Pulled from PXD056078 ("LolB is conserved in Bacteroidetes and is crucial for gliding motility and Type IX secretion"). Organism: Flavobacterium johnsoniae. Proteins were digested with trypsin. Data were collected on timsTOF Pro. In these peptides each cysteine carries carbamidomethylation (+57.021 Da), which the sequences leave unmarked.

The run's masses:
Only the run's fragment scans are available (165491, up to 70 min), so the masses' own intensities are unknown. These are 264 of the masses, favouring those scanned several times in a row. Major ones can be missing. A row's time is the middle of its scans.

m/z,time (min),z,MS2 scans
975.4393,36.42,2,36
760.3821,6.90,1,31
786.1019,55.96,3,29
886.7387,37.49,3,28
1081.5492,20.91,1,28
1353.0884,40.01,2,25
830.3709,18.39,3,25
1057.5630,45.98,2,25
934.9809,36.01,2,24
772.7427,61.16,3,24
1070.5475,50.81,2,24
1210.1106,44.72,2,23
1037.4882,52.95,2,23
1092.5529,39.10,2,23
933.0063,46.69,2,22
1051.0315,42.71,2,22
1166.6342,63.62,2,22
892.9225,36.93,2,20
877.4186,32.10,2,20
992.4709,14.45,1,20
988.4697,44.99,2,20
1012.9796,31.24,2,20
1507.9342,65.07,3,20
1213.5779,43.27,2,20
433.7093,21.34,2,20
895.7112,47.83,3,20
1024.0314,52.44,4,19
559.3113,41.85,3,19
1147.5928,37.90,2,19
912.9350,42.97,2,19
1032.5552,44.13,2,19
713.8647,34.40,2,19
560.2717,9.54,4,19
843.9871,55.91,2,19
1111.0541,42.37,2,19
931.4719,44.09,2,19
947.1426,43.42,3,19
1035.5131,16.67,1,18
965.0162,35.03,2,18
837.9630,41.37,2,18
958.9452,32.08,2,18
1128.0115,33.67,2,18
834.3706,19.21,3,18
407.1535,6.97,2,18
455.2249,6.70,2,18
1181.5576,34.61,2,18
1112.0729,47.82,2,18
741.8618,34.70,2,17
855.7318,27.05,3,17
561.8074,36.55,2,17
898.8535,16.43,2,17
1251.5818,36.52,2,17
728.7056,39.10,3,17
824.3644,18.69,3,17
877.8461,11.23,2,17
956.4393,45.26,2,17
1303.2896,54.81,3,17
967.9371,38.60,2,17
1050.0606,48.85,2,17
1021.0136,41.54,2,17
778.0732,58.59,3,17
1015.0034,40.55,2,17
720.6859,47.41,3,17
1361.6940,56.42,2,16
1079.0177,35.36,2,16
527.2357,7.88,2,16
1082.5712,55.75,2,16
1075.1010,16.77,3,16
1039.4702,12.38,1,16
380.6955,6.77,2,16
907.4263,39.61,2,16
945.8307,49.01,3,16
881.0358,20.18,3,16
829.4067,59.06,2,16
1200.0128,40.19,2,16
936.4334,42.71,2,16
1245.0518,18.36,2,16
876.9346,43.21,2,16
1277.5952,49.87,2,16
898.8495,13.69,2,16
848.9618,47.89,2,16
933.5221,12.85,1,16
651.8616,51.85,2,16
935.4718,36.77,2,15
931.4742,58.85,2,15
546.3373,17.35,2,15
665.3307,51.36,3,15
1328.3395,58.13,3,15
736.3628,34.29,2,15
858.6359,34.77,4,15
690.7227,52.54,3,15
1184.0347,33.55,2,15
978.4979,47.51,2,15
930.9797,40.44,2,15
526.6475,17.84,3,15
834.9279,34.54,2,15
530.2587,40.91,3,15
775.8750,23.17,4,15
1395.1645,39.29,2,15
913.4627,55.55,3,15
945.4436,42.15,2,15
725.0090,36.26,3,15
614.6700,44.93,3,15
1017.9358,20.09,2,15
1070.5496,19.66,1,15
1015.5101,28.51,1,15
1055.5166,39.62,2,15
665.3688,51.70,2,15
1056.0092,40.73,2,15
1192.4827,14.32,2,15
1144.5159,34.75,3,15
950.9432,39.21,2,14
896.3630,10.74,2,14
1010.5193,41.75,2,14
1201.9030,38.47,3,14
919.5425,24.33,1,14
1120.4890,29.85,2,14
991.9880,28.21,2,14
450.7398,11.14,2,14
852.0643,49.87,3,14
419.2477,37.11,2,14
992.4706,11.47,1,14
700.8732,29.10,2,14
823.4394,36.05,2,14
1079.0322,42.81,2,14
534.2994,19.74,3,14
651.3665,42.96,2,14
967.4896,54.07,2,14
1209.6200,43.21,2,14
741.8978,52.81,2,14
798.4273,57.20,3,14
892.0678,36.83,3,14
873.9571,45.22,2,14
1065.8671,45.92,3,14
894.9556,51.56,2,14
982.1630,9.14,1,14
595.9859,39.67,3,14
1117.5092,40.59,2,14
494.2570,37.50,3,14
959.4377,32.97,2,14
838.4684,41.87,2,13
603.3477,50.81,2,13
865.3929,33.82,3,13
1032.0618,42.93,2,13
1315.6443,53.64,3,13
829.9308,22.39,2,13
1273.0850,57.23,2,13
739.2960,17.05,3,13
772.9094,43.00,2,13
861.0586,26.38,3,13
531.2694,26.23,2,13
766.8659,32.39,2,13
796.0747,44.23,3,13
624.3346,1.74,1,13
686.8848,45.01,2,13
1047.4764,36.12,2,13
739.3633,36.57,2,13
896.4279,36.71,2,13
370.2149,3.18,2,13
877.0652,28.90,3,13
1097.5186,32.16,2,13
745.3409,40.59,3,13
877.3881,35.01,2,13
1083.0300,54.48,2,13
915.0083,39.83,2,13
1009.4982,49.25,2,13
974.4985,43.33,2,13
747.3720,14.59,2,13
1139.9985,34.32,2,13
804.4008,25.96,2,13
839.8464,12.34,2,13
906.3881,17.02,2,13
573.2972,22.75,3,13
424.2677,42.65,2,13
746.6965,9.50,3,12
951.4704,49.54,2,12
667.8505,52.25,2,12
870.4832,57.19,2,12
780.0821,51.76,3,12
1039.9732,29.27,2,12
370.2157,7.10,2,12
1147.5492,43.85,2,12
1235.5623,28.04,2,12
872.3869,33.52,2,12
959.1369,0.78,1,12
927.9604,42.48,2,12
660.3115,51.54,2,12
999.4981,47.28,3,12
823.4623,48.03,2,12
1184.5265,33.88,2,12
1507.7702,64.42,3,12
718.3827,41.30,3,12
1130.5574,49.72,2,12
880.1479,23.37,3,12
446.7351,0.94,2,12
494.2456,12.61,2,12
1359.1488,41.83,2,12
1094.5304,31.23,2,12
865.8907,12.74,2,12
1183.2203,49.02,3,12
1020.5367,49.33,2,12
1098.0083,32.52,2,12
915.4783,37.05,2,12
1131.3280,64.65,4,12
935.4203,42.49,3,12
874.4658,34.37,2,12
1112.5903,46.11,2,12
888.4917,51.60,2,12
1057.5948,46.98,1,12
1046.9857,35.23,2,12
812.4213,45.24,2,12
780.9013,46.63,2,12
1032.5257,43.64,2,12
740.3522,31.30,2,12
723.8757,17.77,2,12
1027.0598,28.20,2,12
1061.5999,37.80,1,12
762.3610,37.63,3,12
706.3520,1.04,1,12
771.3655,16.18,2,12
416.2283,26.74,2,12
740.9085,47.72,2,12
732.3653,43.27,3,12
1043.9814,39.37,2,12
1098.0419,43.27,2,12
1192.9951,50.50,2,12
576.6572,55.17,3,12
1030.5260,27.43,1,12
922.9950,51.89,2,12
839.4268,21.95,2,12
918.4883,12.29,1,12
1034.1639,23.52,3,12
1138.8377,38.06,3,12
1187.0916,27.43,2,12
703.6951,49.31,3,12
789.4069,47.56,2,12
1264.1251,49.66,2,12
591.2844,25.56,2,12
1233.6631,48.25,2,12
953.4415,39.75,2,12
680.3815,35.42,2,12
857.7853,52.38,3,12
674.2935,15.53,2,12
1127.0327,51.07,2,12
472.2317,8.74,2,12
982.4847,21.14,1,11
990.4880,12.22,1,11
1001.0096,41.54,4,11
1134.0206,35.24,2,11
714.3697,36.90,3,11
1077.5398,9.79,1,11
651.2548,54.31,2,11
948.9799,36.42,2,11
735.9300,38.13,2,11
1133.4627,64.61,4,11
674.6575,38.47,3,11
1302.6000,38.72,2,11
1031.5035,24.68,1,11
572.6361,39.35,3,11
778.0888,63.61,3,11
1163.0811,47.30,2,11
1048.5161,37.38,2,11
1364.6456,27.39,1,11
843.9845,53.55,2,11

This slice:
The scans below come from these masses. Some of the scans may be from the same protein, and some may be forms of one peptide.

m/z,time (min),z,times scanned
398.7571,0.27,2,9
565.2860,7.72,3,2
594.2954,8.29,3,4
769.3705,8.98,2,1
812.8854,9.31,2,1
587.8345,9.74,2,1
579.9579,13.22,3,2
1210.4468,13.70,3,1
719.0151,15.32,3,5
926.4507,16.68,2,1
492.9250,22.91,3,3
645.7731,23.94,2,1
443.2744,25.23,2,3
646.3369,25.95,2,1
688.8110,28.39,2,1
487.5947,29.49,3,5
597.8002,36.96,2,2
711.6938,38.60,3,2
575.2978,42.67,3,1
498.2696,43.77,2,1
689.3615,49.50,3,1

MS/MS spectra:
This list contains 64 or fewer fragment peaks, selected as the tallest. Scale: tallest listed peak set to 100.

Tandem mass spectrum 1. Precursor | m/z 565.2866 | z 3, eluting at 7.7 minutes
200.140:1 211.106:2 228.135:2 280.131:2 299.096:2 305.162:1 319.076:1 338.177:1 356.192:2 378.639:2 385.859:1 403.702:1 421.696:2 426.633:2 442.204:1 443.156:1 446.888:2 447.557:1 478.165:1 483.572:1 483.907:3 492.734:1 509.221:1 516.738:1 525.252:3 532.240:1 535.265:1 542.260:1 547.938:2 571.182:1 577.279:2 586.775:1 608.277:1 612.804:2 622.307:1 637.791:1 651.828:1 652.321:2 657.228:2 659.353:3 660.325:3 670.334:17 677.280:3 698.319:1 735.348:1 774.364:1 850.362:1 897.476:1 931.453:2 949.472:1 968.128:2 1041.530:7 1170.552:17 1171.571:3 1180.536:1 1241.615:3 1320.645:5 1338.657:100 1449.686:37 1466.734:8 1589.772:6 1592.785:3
Peaks accounted for: 659.353 = y5, 897.476 = y7, 1041.530 = y9, 1170.552 = y10, 1241.615 = y11, 1338.657 = y12, 446.888 = y12+++, 1466.734 = y13, 228.135 = b2, 356.192 = b3, 577.279 = y10-NH3++, 1320.645 = y12-H2O, 1449.686 = y13-NH3, 211.106 = b2-NH3, 338.177 = b3-H2O, 200.140 = a2
Likeliest peptide: NLQPAEGSTHNQNKR 0.99
Source protein: Large ribosomal subunit protein uL15 (rplO, A5FN02)

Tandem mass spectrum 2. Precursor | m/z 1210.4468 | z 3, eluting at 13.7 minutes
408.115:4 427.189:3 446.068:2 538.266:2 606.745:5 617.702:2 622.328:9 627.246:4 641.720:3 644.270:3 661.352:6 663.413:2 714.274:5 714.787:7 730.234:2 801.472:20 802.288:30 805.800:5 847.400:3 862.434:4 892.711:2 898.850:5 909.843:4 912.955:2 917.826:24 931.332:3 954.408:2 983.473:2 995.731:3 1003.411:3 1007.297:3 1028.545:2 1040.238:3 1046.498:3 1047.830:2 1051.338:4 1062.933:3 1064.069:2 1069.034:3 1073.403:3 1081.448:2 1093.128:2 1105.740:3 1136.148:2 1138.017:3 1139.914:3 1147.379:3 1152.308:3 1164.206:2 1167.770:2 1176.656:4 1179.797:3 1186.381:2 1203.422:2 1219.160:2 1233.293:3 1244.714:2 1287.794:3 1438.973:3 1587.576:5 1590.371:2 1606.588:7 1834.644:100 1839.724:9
Peaks accounted for: nothing assigned
Likeliest peptide: no peptide assigned

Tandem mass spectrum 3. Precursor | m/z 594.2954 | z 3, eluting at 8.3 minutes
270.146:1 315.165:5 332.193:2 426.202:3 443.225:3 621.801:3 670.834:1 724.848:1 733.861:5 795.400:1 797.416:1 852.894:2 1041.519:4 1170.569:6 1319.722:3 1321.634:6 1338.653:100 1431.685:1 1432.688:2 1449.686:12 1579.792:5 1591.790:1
Compared with scan 1, the neutral mass is about 87.03 Da heavier. Recurring here: that scan's y9, y10 and y12. Moved by the same mass: scan 1's b2 to 315.165 (b3 here), b3 to 443.225 (b4 here).
Peaks accounted for: 1041.519 = y9, 1170.569 = y10, 1338.653 = y12, 733.861 = y13++, 1579.792 = y14, 315.165 = b3, 443.225 = b4, 1321.634 = y12-NH3, 1449.686 = y13-NH3, 724.848 = y13-H2O++, 426.202 = b4-NH3
Likeliest peptide: SNLQPAEGSTHNQNKR 0.90
Source protein: Large ribosomal subunit protein uL15 (rplO, A5FN02)

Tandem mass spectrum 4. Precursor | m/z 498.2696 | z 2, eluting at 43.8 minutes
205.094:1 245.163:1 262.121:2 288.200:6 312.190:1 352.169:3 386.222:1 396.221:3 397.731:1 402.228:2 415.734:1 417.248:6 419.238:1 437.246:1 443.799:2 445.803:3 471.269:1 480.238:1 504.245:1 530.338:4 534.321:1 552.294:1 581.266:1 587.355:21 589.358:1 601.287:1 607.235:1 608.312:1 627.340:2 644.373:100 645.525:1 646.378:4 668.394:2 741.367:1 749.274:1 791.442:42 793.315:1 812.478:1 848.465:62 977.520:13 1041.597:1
Peaks accounted for: 644.373 = y5, 791.442 = y6, 396.221 = y6++, 848.465 = y7, 205.094 = b2, 627.340 = y5-NH3
Likeliest peptide: FGFKNINR 0.55
Source protein: Large ribosomal subunit protein uL15 (rplO, A5FN02), if the peptide is right

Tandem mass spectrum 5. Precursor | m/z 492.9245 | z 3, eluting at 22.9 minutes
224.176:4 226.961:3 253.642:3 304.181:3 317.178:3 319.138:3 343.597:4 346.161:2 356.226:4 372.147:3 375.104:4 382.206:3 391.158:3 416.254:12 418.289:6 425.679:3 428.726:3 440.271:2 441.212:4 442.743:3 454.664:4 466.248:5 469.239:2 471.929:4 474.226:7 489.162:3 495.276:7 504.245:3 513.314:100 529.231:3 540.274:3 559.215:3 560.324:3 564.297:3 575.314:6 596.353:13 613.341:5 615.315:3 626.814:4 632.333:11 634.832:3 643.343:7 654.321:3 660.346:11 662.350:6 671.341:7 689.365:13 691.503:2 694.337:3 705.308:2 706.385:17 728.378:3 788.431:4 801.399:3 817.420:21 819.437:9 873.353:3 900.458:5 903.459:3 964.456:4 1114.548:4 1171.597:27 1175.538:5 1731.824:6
Peaks accounted for: 416.254 = y3, 513.314 = y4, 660.346 = y5, 575.314 = b5, 632.333 = b6, 689.365 = b7, 817.420 = b8, 964.456 = b9, 596.353 = y5-CH4SO, 224.176 = b2-H2O, 615.315 = b6-NH3, 671.341 = b7-H2O, 900.458 = b9-CH4SO, 474.226 = b9-NH3++, 372.147 = internal EGGQ, 391.158 = internal GFEG
Likeliest peptide: KIGFEGGQM(+15.99)PLQR 0.99
Source protein: Large ribosomal subunit protein uL15 (rplO, A5FN02)

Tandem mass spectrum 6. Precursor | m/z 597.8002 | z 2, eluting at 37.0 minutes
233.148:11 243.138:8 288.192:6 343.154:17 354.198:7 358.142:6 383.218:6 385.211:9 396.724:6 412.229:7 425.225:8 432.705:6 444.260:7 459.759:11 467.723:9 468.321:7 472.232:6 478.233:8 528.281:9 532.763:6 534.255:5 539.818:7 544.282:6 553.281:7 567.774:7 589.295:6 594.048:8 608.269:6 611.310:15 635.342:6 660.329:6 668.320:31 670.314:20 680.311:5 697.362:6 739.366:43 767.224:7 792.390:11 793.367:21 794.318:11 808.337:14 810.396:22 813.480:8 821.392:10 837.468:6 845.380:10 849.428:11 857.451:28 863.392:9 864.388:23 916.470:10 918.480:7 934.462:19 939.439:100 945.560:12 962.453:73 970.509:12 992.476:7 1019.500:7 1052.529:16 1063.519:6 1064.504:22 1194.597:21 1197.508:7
Peaks accounted for: 233.148 = y2, 611.310 = y6, 668.320 = y7, 739.366 = y8, 810.396 = y9, 939.439 = y10, 1052.529 = y11, 385.211 = b4, 863.392 = b10, 962.453 = b11, 1063.519 = b12, 792.390 = y9-H2O, 845.380 = b10-H2O, 934.462 = a11, 589.295 = precursor-NH3++, 1194.597 = precursor
Likeliest peptide: AAIEAAGGEAVTI with a sodium ion in place of a proton (+21.982 Da) (unlocalised) 0.90
Source protein: Large ribosomal subunit protein uL15 (rplO, A5FN02)

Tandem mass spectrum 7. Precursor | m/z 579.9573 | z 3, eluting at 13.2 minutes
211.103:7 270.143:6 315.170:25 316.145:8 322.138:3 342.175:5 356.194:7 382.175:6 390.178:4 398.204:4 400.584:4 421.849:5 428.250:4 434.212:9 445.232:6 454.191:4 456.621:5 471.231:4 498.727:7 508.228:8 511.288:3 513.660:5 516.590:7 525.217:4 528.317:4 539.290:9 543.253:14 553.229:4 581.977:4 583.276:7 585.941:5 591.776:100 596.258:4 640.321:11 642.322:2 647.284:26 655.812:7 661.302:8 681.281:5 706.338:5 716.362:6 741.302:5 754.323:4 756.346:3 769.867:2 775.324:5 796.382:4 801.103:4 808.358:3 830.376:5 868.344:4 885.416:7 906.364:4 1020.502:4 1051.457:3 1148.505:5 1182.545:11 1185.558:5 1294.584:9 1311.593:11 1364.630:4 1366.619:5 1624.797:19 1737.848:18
Peaks accounted for: 640.321 = y5, 885.416 = y8, 543.253 = y10++, 1182.545 = y11, 591.776 = y11++, 655.812 = y12++, 1624.797 = y15, 315.170 = b3, 428.250 = b4, 796.382 = b15++, 434.212 = y8-H2O++, 498.727 = y9-H2O++, 583.276 = y11-NH3++, 647.284 = y12-NH3++, 539.290 = b5-NH3, 1737.848 = precursor, 356.194 = internal NLQ
Likeliest peptide: LSNLQPAEGSTHNQNK 0.99
Source protein: Large ribosomal subunit protein uL15 (rplO, A5FN02)

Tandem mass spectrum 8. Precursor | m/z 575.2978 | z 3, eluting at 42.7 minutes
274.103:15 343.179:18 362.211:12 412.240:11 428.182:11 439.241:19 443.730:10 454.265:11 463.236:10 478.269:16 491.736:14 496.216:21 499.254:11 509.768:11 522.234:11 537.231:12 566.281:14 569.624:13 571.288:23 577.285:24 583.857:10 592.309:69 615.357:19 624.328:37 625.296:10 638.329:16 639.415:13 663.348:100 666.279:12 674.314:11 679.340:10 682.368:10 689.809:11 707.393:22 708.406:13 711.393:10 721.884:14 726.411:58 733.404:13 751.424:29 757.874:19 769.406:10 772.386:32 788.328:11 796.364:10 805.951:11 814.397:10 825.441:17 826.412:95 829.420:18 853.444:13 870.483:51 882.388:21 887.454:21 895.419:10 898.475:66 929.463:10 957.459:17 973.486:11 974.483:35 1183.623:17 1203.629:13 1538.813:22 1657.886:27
Peaks accounted for: 478.269 = y4, 592.309 = y5, 663.348 = y6, 826.412 = y7, 973.486 = y8, 1183.623 = y10, 769.406 = y13++, 412.240 = b3, 638.329 = b5, 751.424 = b6, 898.475 = b7, 733.404 = b6-H2O, 569.624 = precursor-NH3+++
Likeliest peptide: WPKEPLFYANFPSK 0.99
Source protein: Phytoene dehydrogenase-related protein (Fjoh_0057, A5FNX2)

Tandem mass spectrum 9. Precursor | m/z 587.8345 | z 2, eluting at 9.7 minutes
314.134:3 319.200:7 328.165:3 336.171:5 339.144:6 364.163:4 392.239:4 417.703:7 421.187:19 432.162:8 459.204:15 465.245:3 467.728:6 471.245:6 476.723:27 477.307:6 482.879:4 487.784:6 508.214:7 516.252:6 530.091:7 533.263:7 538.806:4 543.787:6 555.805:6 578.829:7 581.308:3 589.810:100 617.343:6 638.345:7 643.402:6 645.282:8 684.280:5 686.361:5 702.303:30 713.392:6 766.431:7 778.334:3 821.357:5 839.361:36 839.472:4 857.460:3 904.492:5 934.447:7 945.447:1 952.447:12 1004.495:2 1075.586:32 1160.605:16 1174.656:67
Peaks accounted for: 319.200 = y3, 638.345 = y6, 766.431 = y7, 487.784 = y9++, 1075.586 = y10, 578.829 = precursor-H2O++, 1174.656 = precursor
Likeliest peptide: VTAHKFTATAK 0.90
Source protein: Large ribosomal subunit protein uL15 (rplO, A5FN02)

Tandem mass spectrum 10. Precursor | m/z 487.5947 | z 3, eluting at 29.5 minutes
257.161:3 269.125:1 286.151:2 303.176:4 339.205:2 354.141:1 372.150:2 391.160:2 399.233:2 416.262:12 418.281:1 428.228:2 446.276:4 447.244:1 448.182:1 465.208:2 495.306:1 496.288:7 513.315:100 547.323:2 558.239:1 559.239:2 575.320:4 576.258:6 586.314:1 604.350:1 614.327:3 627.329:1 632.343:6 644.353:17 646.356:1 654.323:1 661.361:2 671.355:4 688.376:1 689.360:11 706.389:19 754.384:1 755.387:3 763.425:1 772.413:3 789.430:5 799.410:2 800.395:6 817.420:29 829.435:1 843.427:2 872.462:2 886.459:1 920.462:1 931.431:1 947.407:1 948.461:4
Compared with scan 5, the neutral mass is about 15.99 Da lighter. Recurring here: that scan's b5, b6, b7, b8, y3 and y4. Shifted by that mass: that scan's b9 to 948.461, y5 to 644.353.
Peaks accounted for: 303.176 = y2, 416.262 = y3, 513.315 = y4, 257.161 = y4++, 644.353 = y5, 772.413 = y6, 829.435 = y7, 886.459 = y8, 446.276 = b4, 575.320 = b5, 632.343 = b6, 689.360 = b7, 817.420 = b8, 948.461 = b9, 286.151 = y2-NH3, 399.233 = y3-NH3, 495.306 = y4-H2O, 496.288 = y4-NH3, 627.329 = y5-NH3, 755.387 = y6-NH3, 614.327 = b6-H2O, 671.355 = b7-H2O, 799.410 = b8-H2O, 800.395 = b8-NH3, 931.431 = b9-NH3, 418.281 = a4, 547.323 = a5, 604.350 = a6, 789.430 = a8, 920.462 = a9, 339.205 = internal PLQ, 372.150 = internal EGGQ, 391.160 = internal GFEG
Likeliest peptide: KIGFEGGQMPLQR 0.99
Source protein: Large ribosomal subunit protein uL15 (rplO, A5FN02)

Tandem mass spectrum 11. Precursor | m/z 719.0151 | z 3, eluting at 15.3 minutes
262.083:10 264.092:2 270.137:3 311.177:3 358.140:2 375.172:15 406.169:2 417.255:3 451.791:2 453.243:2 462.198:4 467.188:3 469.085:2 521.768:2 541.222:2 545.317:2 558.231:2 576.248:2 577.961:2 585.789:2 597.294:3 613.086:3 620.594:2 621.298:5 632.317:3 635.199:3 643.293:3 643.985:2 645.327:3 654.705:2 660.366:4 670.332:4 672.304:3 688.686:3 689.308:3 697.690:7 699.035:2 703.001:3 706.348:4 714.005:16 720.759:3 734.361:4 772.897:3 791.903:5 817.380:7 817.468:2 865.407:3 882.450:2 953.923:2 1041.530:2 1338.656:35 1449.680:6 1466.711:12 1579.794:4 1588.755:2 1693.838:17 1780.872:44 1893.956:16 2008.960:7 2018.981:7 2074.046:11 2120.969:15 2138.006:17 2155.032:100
Against scan 3, this peptide measures about 374.16 Da heavier. The peaks in common include scan 3's y9, y12 and y14. Shifted by that mass: that scan's b4 to 817.380 (b7 here).
Peaks accounted for: 417.255 = y3, 545.317 = y4, 1041.530 = y9, 585.789 = y10++, 621.298 = y11++, 1338.656 = y12, 1466.711 = y13, 1579.794 = y14, 1693.838 = y15, 1780.872 = y16, 1893.956 = y17, 262.083 = b2, 375.172 = b3, 462.198 = b4, 576.248 = b5, 817.380 = b7, 1449.680 = y13-NH3, 358.140 = b3-NH3, 558.231 = b5-H2O, 672.304 = b6-NH3, 2155.032 = precursor, 453.243 = internal NLQP
Likeliest peptide: M(+15.99)NLSNLQPAEGSTHNQNKR 0.99
Source protein: Large ribosomal subunit protein uL15 (rplO, A5FN02)

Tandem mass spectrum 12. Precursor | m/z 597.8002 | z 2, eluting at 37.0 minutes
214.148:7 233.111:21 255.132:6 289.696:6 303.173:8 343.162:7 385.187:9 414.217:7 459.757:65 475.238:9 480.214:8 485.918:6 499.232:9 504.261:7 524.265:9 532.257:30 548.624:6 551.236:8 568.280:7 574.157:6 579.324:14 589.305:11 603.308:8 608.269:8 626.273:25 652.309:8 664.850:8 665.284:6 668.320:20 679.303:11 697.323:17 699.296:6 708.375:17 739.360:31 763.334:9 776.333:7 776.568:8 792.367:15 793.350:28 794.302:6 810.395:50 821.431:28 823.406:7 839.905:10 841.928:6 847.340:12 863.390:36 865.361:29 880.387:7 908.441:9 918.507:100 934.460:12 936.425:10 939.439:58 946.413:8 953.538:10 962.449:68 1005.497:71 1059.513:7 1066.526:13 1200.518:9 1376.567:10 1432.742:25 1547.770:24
Same precursor as scan 6 and at about the same time. Shared peaks include scan 6's b10, b11, y7, y8, y9 and y10.
Peaks accounted for: 668.320 = y7, 739.360 = y8, 810.395 = y9, 939.439 = y10, 863.390 = b10, 962.449 = b11, 934.460 = a11
Likeliest peptide: AAIEAAGGEAVTI with a sodium ion in place of a proton (+21.982 Da) (unlocalised) 0.90
Source protein: Large ribosomal subunit protein uL15 (rplO, A5FN02)

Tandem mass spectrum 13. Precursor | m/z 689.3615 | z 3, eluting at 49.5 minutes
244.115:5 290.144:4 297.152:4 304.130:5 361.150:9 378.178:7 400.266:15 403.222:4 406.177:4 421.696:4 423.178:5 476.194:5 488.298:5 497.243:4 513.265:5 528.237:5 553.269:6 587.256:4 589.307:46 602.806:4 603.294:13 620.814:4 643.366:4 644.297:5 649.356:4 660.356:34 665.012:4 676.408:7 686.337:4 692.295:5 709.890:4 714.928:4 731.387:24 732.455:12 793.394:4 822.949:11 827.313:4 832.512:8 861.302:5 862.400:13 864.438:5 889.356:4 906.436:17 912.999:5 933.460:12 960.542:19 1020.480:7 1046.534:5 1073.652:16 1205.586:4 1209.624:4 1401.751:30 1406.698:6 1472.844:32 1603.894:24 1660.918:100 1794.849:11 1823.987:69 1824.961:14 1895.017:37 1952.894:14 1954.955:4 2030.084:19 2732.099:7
Peaks accounted for: 400.266 = y3, 832.512 = y7, 1073.652 = y9, 1472.844 = y13, 1603.894 = y14, 1660.918 = y15, 1823.987 = y16, 1895.017 = y17, 406.177 = b4, 1406.698 = b14, 378.178 = a4, 488.298 = internal AFLR
Likeliest peptide: GNAYGMANTLLQTAFLRPK 0.98
Source protein: Phytoene dehydrogenase-related protein (Fjoh_0057, A5FNX2)

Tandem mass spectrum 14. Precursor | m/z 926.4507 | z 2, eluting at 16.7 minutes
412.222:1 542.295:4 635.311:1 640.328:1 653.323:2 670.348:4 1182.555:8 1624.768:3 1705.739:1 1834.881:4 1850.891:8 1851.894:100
Against scan 7, this peptide measures about 114.04 Da heavier. Shared peaks include scan 7's y5, y11 and y15. Moved by the same mass: that scan's b4 to 542.295 (b5 here).
Peaks accounted for: 640.328 = y5, 1182.555 = y11, 1624.768 = y15, 542.295 = b5, 670.348 = b6, 653.323 = b6-NH3, 1851.894 = precursor
Likeliest peptide: NLSNLQPAEGSTHNQNK 0.90
Source protein: Large ribosomal subunit protein uL15 (rplO, A5FN02)

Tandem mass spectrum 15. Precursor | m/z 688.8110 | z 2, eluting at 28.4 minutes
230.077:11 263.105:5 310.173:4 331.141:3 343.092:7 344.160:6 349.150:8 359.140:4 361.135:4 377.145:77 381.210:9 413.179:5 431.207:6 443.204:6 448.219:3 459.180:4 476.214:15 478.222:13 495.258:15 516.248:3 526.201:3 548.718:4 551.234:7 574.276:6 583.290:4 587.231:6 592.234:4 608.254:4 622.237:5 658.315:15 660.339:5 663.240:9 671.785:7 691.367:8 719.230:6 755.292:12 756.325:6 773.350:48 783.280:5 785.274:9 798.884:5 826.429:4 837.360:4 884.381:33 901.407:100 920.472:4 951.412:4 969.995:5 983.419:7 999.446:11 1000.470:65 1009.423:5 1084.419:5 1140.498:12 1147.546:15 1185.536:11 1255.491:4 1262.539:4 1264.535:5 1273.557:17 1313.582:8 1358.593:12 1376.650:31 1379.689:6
Peaks accounted for: 310.173 = y2, 381.210 = y3, 495.258 = y4, 658.315 = y5, 773.350 = y6, 901.407 = y7, 1000.470 = y8, 1147.546 = y9, 574.276 = y9++, 230.077 = b2, 377.145 = b3, 476.214 = b4, 478.222 = y4-NH3, 756.325 = y6-NH3, 884.381 = y7-NH3, 359.140 = b3-H2O, 459.180 = b4-NH3, 349.150 = a3, 448.219 = a4, 263.105 = internal DF
Likeliest peptide: NDFVQDYNAYK 0.99
Source protein: Phytoene dehydrogenase-related protein (Fjoh_0057, A5FNX2)

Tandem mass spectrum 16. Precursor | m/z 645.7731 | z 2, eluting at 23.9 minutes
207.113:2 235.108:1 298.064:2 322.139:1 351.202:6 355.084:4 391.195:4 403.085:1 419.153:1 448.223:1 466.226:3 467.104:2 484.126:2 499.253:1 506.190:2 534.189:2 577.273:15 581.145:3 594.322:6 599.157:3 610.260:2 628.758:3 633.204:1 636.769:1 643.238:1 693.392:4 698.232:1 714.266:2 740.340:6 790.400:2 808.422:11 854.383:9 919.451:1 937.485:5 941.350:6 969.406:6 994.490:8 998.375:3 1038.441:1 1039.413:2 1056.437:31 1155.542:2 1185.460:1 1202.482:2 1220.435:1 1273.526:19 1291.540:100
Peaks accounted for: 391.195 = y3, 577.273 = y4, 740.340 = y5, 854.383 = y6, 969.406 = y7, 1056.437 = y8, 610.260 = y9++, 235.108 = b2, 322.139 = b3, 714.266 = b6, 1038.441 = y8-H2O, 1039.413 = y8-NH3, 1202.482 = y9-NH3, 419.153 = b4-H2O, 534.189 = b5-NH3, 207.113 = a2, 636.769 = precursor-H2O++
Likeliest peptide: AYSDNYWESR 0.99
Source protein: Phytoene dehydrogenase-related protein (Fjoh_0057, A5FNX2)

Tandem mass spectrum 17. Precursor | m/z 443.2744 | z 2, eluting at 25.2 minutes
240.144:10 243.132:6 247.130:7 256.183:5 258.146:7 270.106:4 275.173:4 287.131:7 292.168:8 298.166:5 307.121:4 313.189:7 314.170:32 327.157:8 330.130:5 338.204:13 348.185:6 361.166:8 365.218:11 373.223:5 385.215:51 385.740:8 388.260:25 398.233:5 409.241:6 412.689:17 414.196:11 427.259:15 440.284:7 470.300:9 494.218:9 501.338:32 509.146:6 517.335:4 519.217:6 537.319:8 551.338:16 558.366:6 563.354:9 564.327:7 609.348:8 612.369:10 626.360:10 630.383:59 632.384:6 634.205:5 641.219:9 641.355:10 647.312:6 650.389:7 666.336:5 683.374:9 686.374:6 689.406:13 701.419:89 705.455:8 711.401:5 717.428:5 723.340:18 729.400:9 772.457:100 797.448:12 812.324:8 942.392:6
Peaks accounted for: 275.173 = y2, 388.260 = y3, 501.338 = y4, 630.383 = y5, 701.419 = y6, 772.457 = y7, 385.215 = b4, 258.146 = y2-NH3, 612.369 = y5-H2O, 243.132 = internal EL, 314.170 = internal AEL, 427.259 = internal AELI
Likeliest peptide: LAAELIQK 0.99
Source protein: Phytoene dehydrogenase-related protein (Fjoh_0057, A5FNX2)

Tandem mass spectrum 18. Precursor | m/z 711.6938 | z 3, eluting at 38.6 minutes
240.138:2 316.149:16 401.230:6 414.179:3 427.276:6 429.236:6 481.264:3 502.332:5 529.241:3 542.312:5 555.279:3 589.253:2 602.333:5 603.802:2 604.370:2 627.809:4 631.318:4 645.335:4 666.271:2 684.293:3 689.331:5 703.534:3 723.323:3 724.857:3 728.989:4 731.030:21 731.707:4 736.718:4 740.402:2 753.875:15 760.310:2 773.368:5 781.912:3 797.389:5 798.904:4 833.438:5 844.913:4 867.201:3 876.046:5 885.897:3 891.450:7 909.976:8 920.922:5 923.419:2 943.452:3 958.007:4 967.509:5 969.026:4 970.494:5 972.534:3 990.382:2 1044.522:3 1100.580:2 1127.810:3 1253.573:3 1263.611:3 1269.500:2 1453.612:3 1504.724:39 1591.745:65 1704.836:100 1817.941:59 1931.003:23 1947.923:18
Peaks accounted for: 502.332 = y4, 631.318 = y10++, 1504.724 = y13, 1591.745 = y14, 1704.836 = y15, 1817.941 = y16, 1931.003 = y17, 316.149 = b3, 429.236 = b4, 542.312 = b5
Likeliest peptide: SDIILSGADYQHTETLLEK 0.90
Source protein: Phytoene dehydrogenase-related protein (Fjoh_0057, A5FNX2)

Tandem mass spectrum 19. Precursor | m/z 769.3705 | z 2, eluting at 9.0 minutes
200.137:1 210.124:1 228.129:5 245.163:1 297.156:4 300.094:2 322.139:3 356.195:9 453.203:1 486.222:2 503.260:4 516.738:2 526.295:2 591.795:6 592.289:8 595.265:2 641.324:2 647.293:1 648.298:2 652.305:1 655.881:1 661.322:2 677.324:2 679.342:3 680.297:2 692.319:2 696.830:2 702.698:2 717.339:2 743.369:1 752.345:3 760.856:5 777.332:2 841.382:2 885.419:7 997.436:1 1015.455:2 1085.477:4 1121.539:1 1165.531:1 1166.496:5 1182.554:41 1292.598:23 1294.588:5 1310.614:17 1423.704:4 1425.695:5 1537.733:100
Relative to scan 1, this peptide measures about 156.11 Da lighter. Shared peaks include that scan's b3. Shifted by that mass: scan 1's y9 to 885.419 (y8 here), y12 to 1182.554 (y11 here), y13 to 1310.614 (y12 here).
Peaks accounted for: 503.260 = y4, 885.419 = y8, 1182.554 = y11, 1310.614 = y12, 1423.704 = y13, 356.195 = b3, 997.436 = y9-NH3, 1165.531 = y11-NH3, 1292.598 = y12-H2O, 647.293 = y12-NH3++, 210.124 = b2-H2O, 200.137 = a2, 760.856 = precursor-NH3++, 1537.733 = precursor, 297.156 = internal QPA
Likeliest peptide: NLQPAEGSTHNQNK 0.90
Source protein: Large ribosomal subunit protein uL15 (rplO, A5FN02)

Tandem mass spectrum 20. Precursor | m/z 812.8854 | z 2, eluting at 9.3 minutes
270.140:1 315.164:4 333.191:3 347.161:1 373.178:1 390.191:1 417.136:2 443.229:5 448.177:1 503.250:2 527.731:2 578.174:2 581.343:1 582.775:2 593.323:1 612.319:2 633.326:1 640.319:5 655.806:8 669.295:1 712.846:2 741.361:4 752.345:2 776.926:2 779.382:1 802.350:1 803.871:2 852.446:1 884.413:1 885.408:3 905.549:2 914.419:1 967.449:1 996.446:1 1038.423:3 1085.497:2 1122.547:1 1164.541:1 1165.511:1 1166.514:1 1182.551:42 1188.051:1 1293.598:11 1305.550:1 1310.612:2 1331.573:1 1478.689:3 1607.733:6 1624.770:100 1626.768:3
Relative to scan 19, the neutral mass is about 87.03 Da heavier. The peaks in common include that scan's y4, y8, y11 and y12. Moved by the same mass: that scan's b3 to 443.229 (b4 here).
Peaks accounted for: 503.250 = y4, 640.319 = y5, 741.361 = y6, 885.408 = y8, 1085.497 = y10, 1182.551 = y11, 1310.612 = y12, 655.806 = y12++, 315.164 = b3, 443.229 = b4, 884.413 = b9, 1478.689 = b14, 996.446 = y9-H2O, 1164.541 = y11-H2O, 1165.511 = y11-NH3, 582.775 = y11-H2O++, 1293.598 = y12-NH3, 779.382 = b8-H2O, 967.449 = b10-H2O, 803.871 = precursor-H2O++, 1624.770 = precursor, 1166.514 = y11-NH3 M+1
Likeliest peptide: SNLQPAEGSTHNQNK 0.99
Source protein: Large ribosomal subunit protein uL15 (rplO, A5FN02)

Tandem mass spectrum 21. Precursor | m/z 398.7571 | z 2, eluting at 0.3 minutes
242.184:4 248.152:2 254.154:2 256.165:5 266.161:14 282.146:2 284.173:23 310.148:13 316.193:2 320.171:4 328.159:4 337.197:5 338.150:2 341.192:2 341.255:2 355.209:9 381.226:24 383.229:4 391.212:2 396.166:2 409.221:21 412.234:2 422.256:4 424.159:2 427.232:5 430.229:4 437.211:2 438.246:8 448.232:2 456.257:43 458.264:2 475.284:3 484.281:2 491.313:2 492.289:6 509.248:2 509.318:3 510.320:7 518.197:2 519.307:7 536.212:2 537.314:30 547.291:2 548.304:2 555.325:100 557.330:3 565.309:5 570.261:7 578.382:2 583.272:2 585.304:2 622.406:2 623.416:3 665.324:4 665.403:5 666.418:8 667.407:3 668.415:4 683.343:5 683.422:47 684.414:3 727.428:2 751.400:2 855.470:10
Peaks accounted for: 284.173 = y2, 355.209 = y3, 456.257 = y4, 555.325 = y5, 683.422 = y6, 242.184 = b2, 341.255 = b3, 266.161 = y2-H2O, 337.197 = y3-H2O, 438.246 = y4-H2O, 537.314 = y5-H2O, 409.221 = internal VTAH
Likeliest peptide: LKVTAHK 0.99
Source protein: Large ribosomal subunit protein uL15 (rplO, A5FN02)

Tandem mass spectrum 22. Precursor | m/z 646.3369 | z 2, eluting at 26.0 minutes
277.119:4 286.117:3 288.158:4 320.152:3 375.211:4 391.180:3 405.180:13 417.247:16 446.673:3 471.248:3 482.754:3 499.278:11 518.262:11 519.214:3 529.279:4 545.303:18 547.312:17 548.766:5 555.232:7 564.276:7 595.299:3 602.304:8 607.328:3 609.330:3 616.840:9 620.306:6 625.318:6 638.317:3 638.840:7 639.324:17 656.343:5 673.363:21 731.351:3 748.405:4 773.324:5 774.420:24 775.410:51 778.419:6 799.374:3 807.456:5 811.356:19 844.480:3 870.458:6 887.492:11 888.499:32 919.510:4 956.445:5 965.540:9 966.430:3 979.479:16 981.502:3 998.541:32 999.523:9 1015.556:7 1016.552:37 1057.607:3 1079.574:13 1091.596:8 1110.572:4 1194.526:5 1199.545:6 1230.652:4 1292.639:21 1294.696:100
Peaks accounted for: 417.247 = y3, 545.303 = y4, 673.363 = y5, 774.420 = y6, 887.492 = y7, 1015.556 = y8, 277.119 = b2, 405.180 = b3, 518.262 = b4, 656.343 = y5-NH3, 870.458 = y7-NH3, 998.541 = y8-NH3, 499.278 = y8-H2O++
Likeliest peptide: FEQLTQQEIR 0.99
Source protein: Phytoene dehydrogenase-related protein (Fjoh_0057, A5FNX2)

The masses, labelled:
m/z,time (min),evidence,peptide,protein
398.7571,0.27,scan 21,LKVTAHK,rplO
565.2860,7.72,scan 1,NLQPAEGSTHNQNKR,rplO
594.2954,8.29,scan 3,SNLQPAEGSTHNQNKR,rplO
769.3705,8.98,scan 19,NLQPAEGSTHNQNK,rplO
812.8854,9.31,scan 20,SNLQPAEGSTHNQNK,rplO
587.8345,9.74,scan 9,VTAHKFTATAK,rplO
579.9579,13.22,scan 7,LSNLQPAEGSTHNQNK,rplO
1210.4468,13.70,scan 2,unknown,-
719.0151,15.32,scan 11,M(+15.99)NLSNLQPAEGSTHNQNKR,rplO
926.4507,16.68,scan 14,NLSNLQPAEGSTHNQNK,rplO
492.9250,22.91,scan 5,KIGFEGGQM(+15.99)PLQR,rplO
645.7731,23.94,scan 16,AYSDNYWESR,Phytoene dehydrogenase-related protein (A5FNX2)
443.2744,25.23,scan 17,LAAELIQK,Phytoene dehydrogenase-related protein (A5FNX2)
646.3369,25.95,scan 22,FEQLTQQEIR,Phytoene dehydrogenase-related protein (A5FNX2)
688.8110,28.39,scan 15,NDFVQDYNAYK,Phytoene dehydrogenase-related protein (A5FNX2)
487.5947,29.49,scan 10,KIGFEGGQMPLQR,rplO
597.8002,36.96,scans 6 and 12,AAIEAAGGEAVTI with a sodium ion in place of a proton (+21.982 Da) (unlocalised),rplO
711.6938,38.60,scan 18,SDIILSGADYQHTETLLEK,Phytoene dehydrogenase-related protein (A5FNX2)
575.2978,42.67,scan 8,WPKEPLFYANFPSK,Phytoene dehydrogenase-related protein (A5FNX2)
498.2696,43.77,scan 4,FGFKNINR (uncertain),"rplO, if the peptide is right"
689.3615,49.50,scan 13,GNAYGMANTLLQTAFLRPK,Phytoene dehydrogenase-related protein (A5FNX2)

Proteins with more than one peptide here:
- Scans 1, 3, 5, 6, 7, 9, 10, 11, 12, 14, 19, 20 and 21: 11 peptides of Large ribosomal subunit protein uL15 (rplO, A5FN02). These scans cover residues 1-19, 48-60 and 125-150 of its 150 residues. Scan 4 may belong here too.
- Scans 8, 13, 15, 16, 17, 18 and 22: 7 peptides of Phytoene dehydrogenase-related protein (Fjoh_0057, A5FNX2). These scans cover residues 267-285, 289-298, 342-355, 396-405, 417-446 and 477-484 of its 488 residues.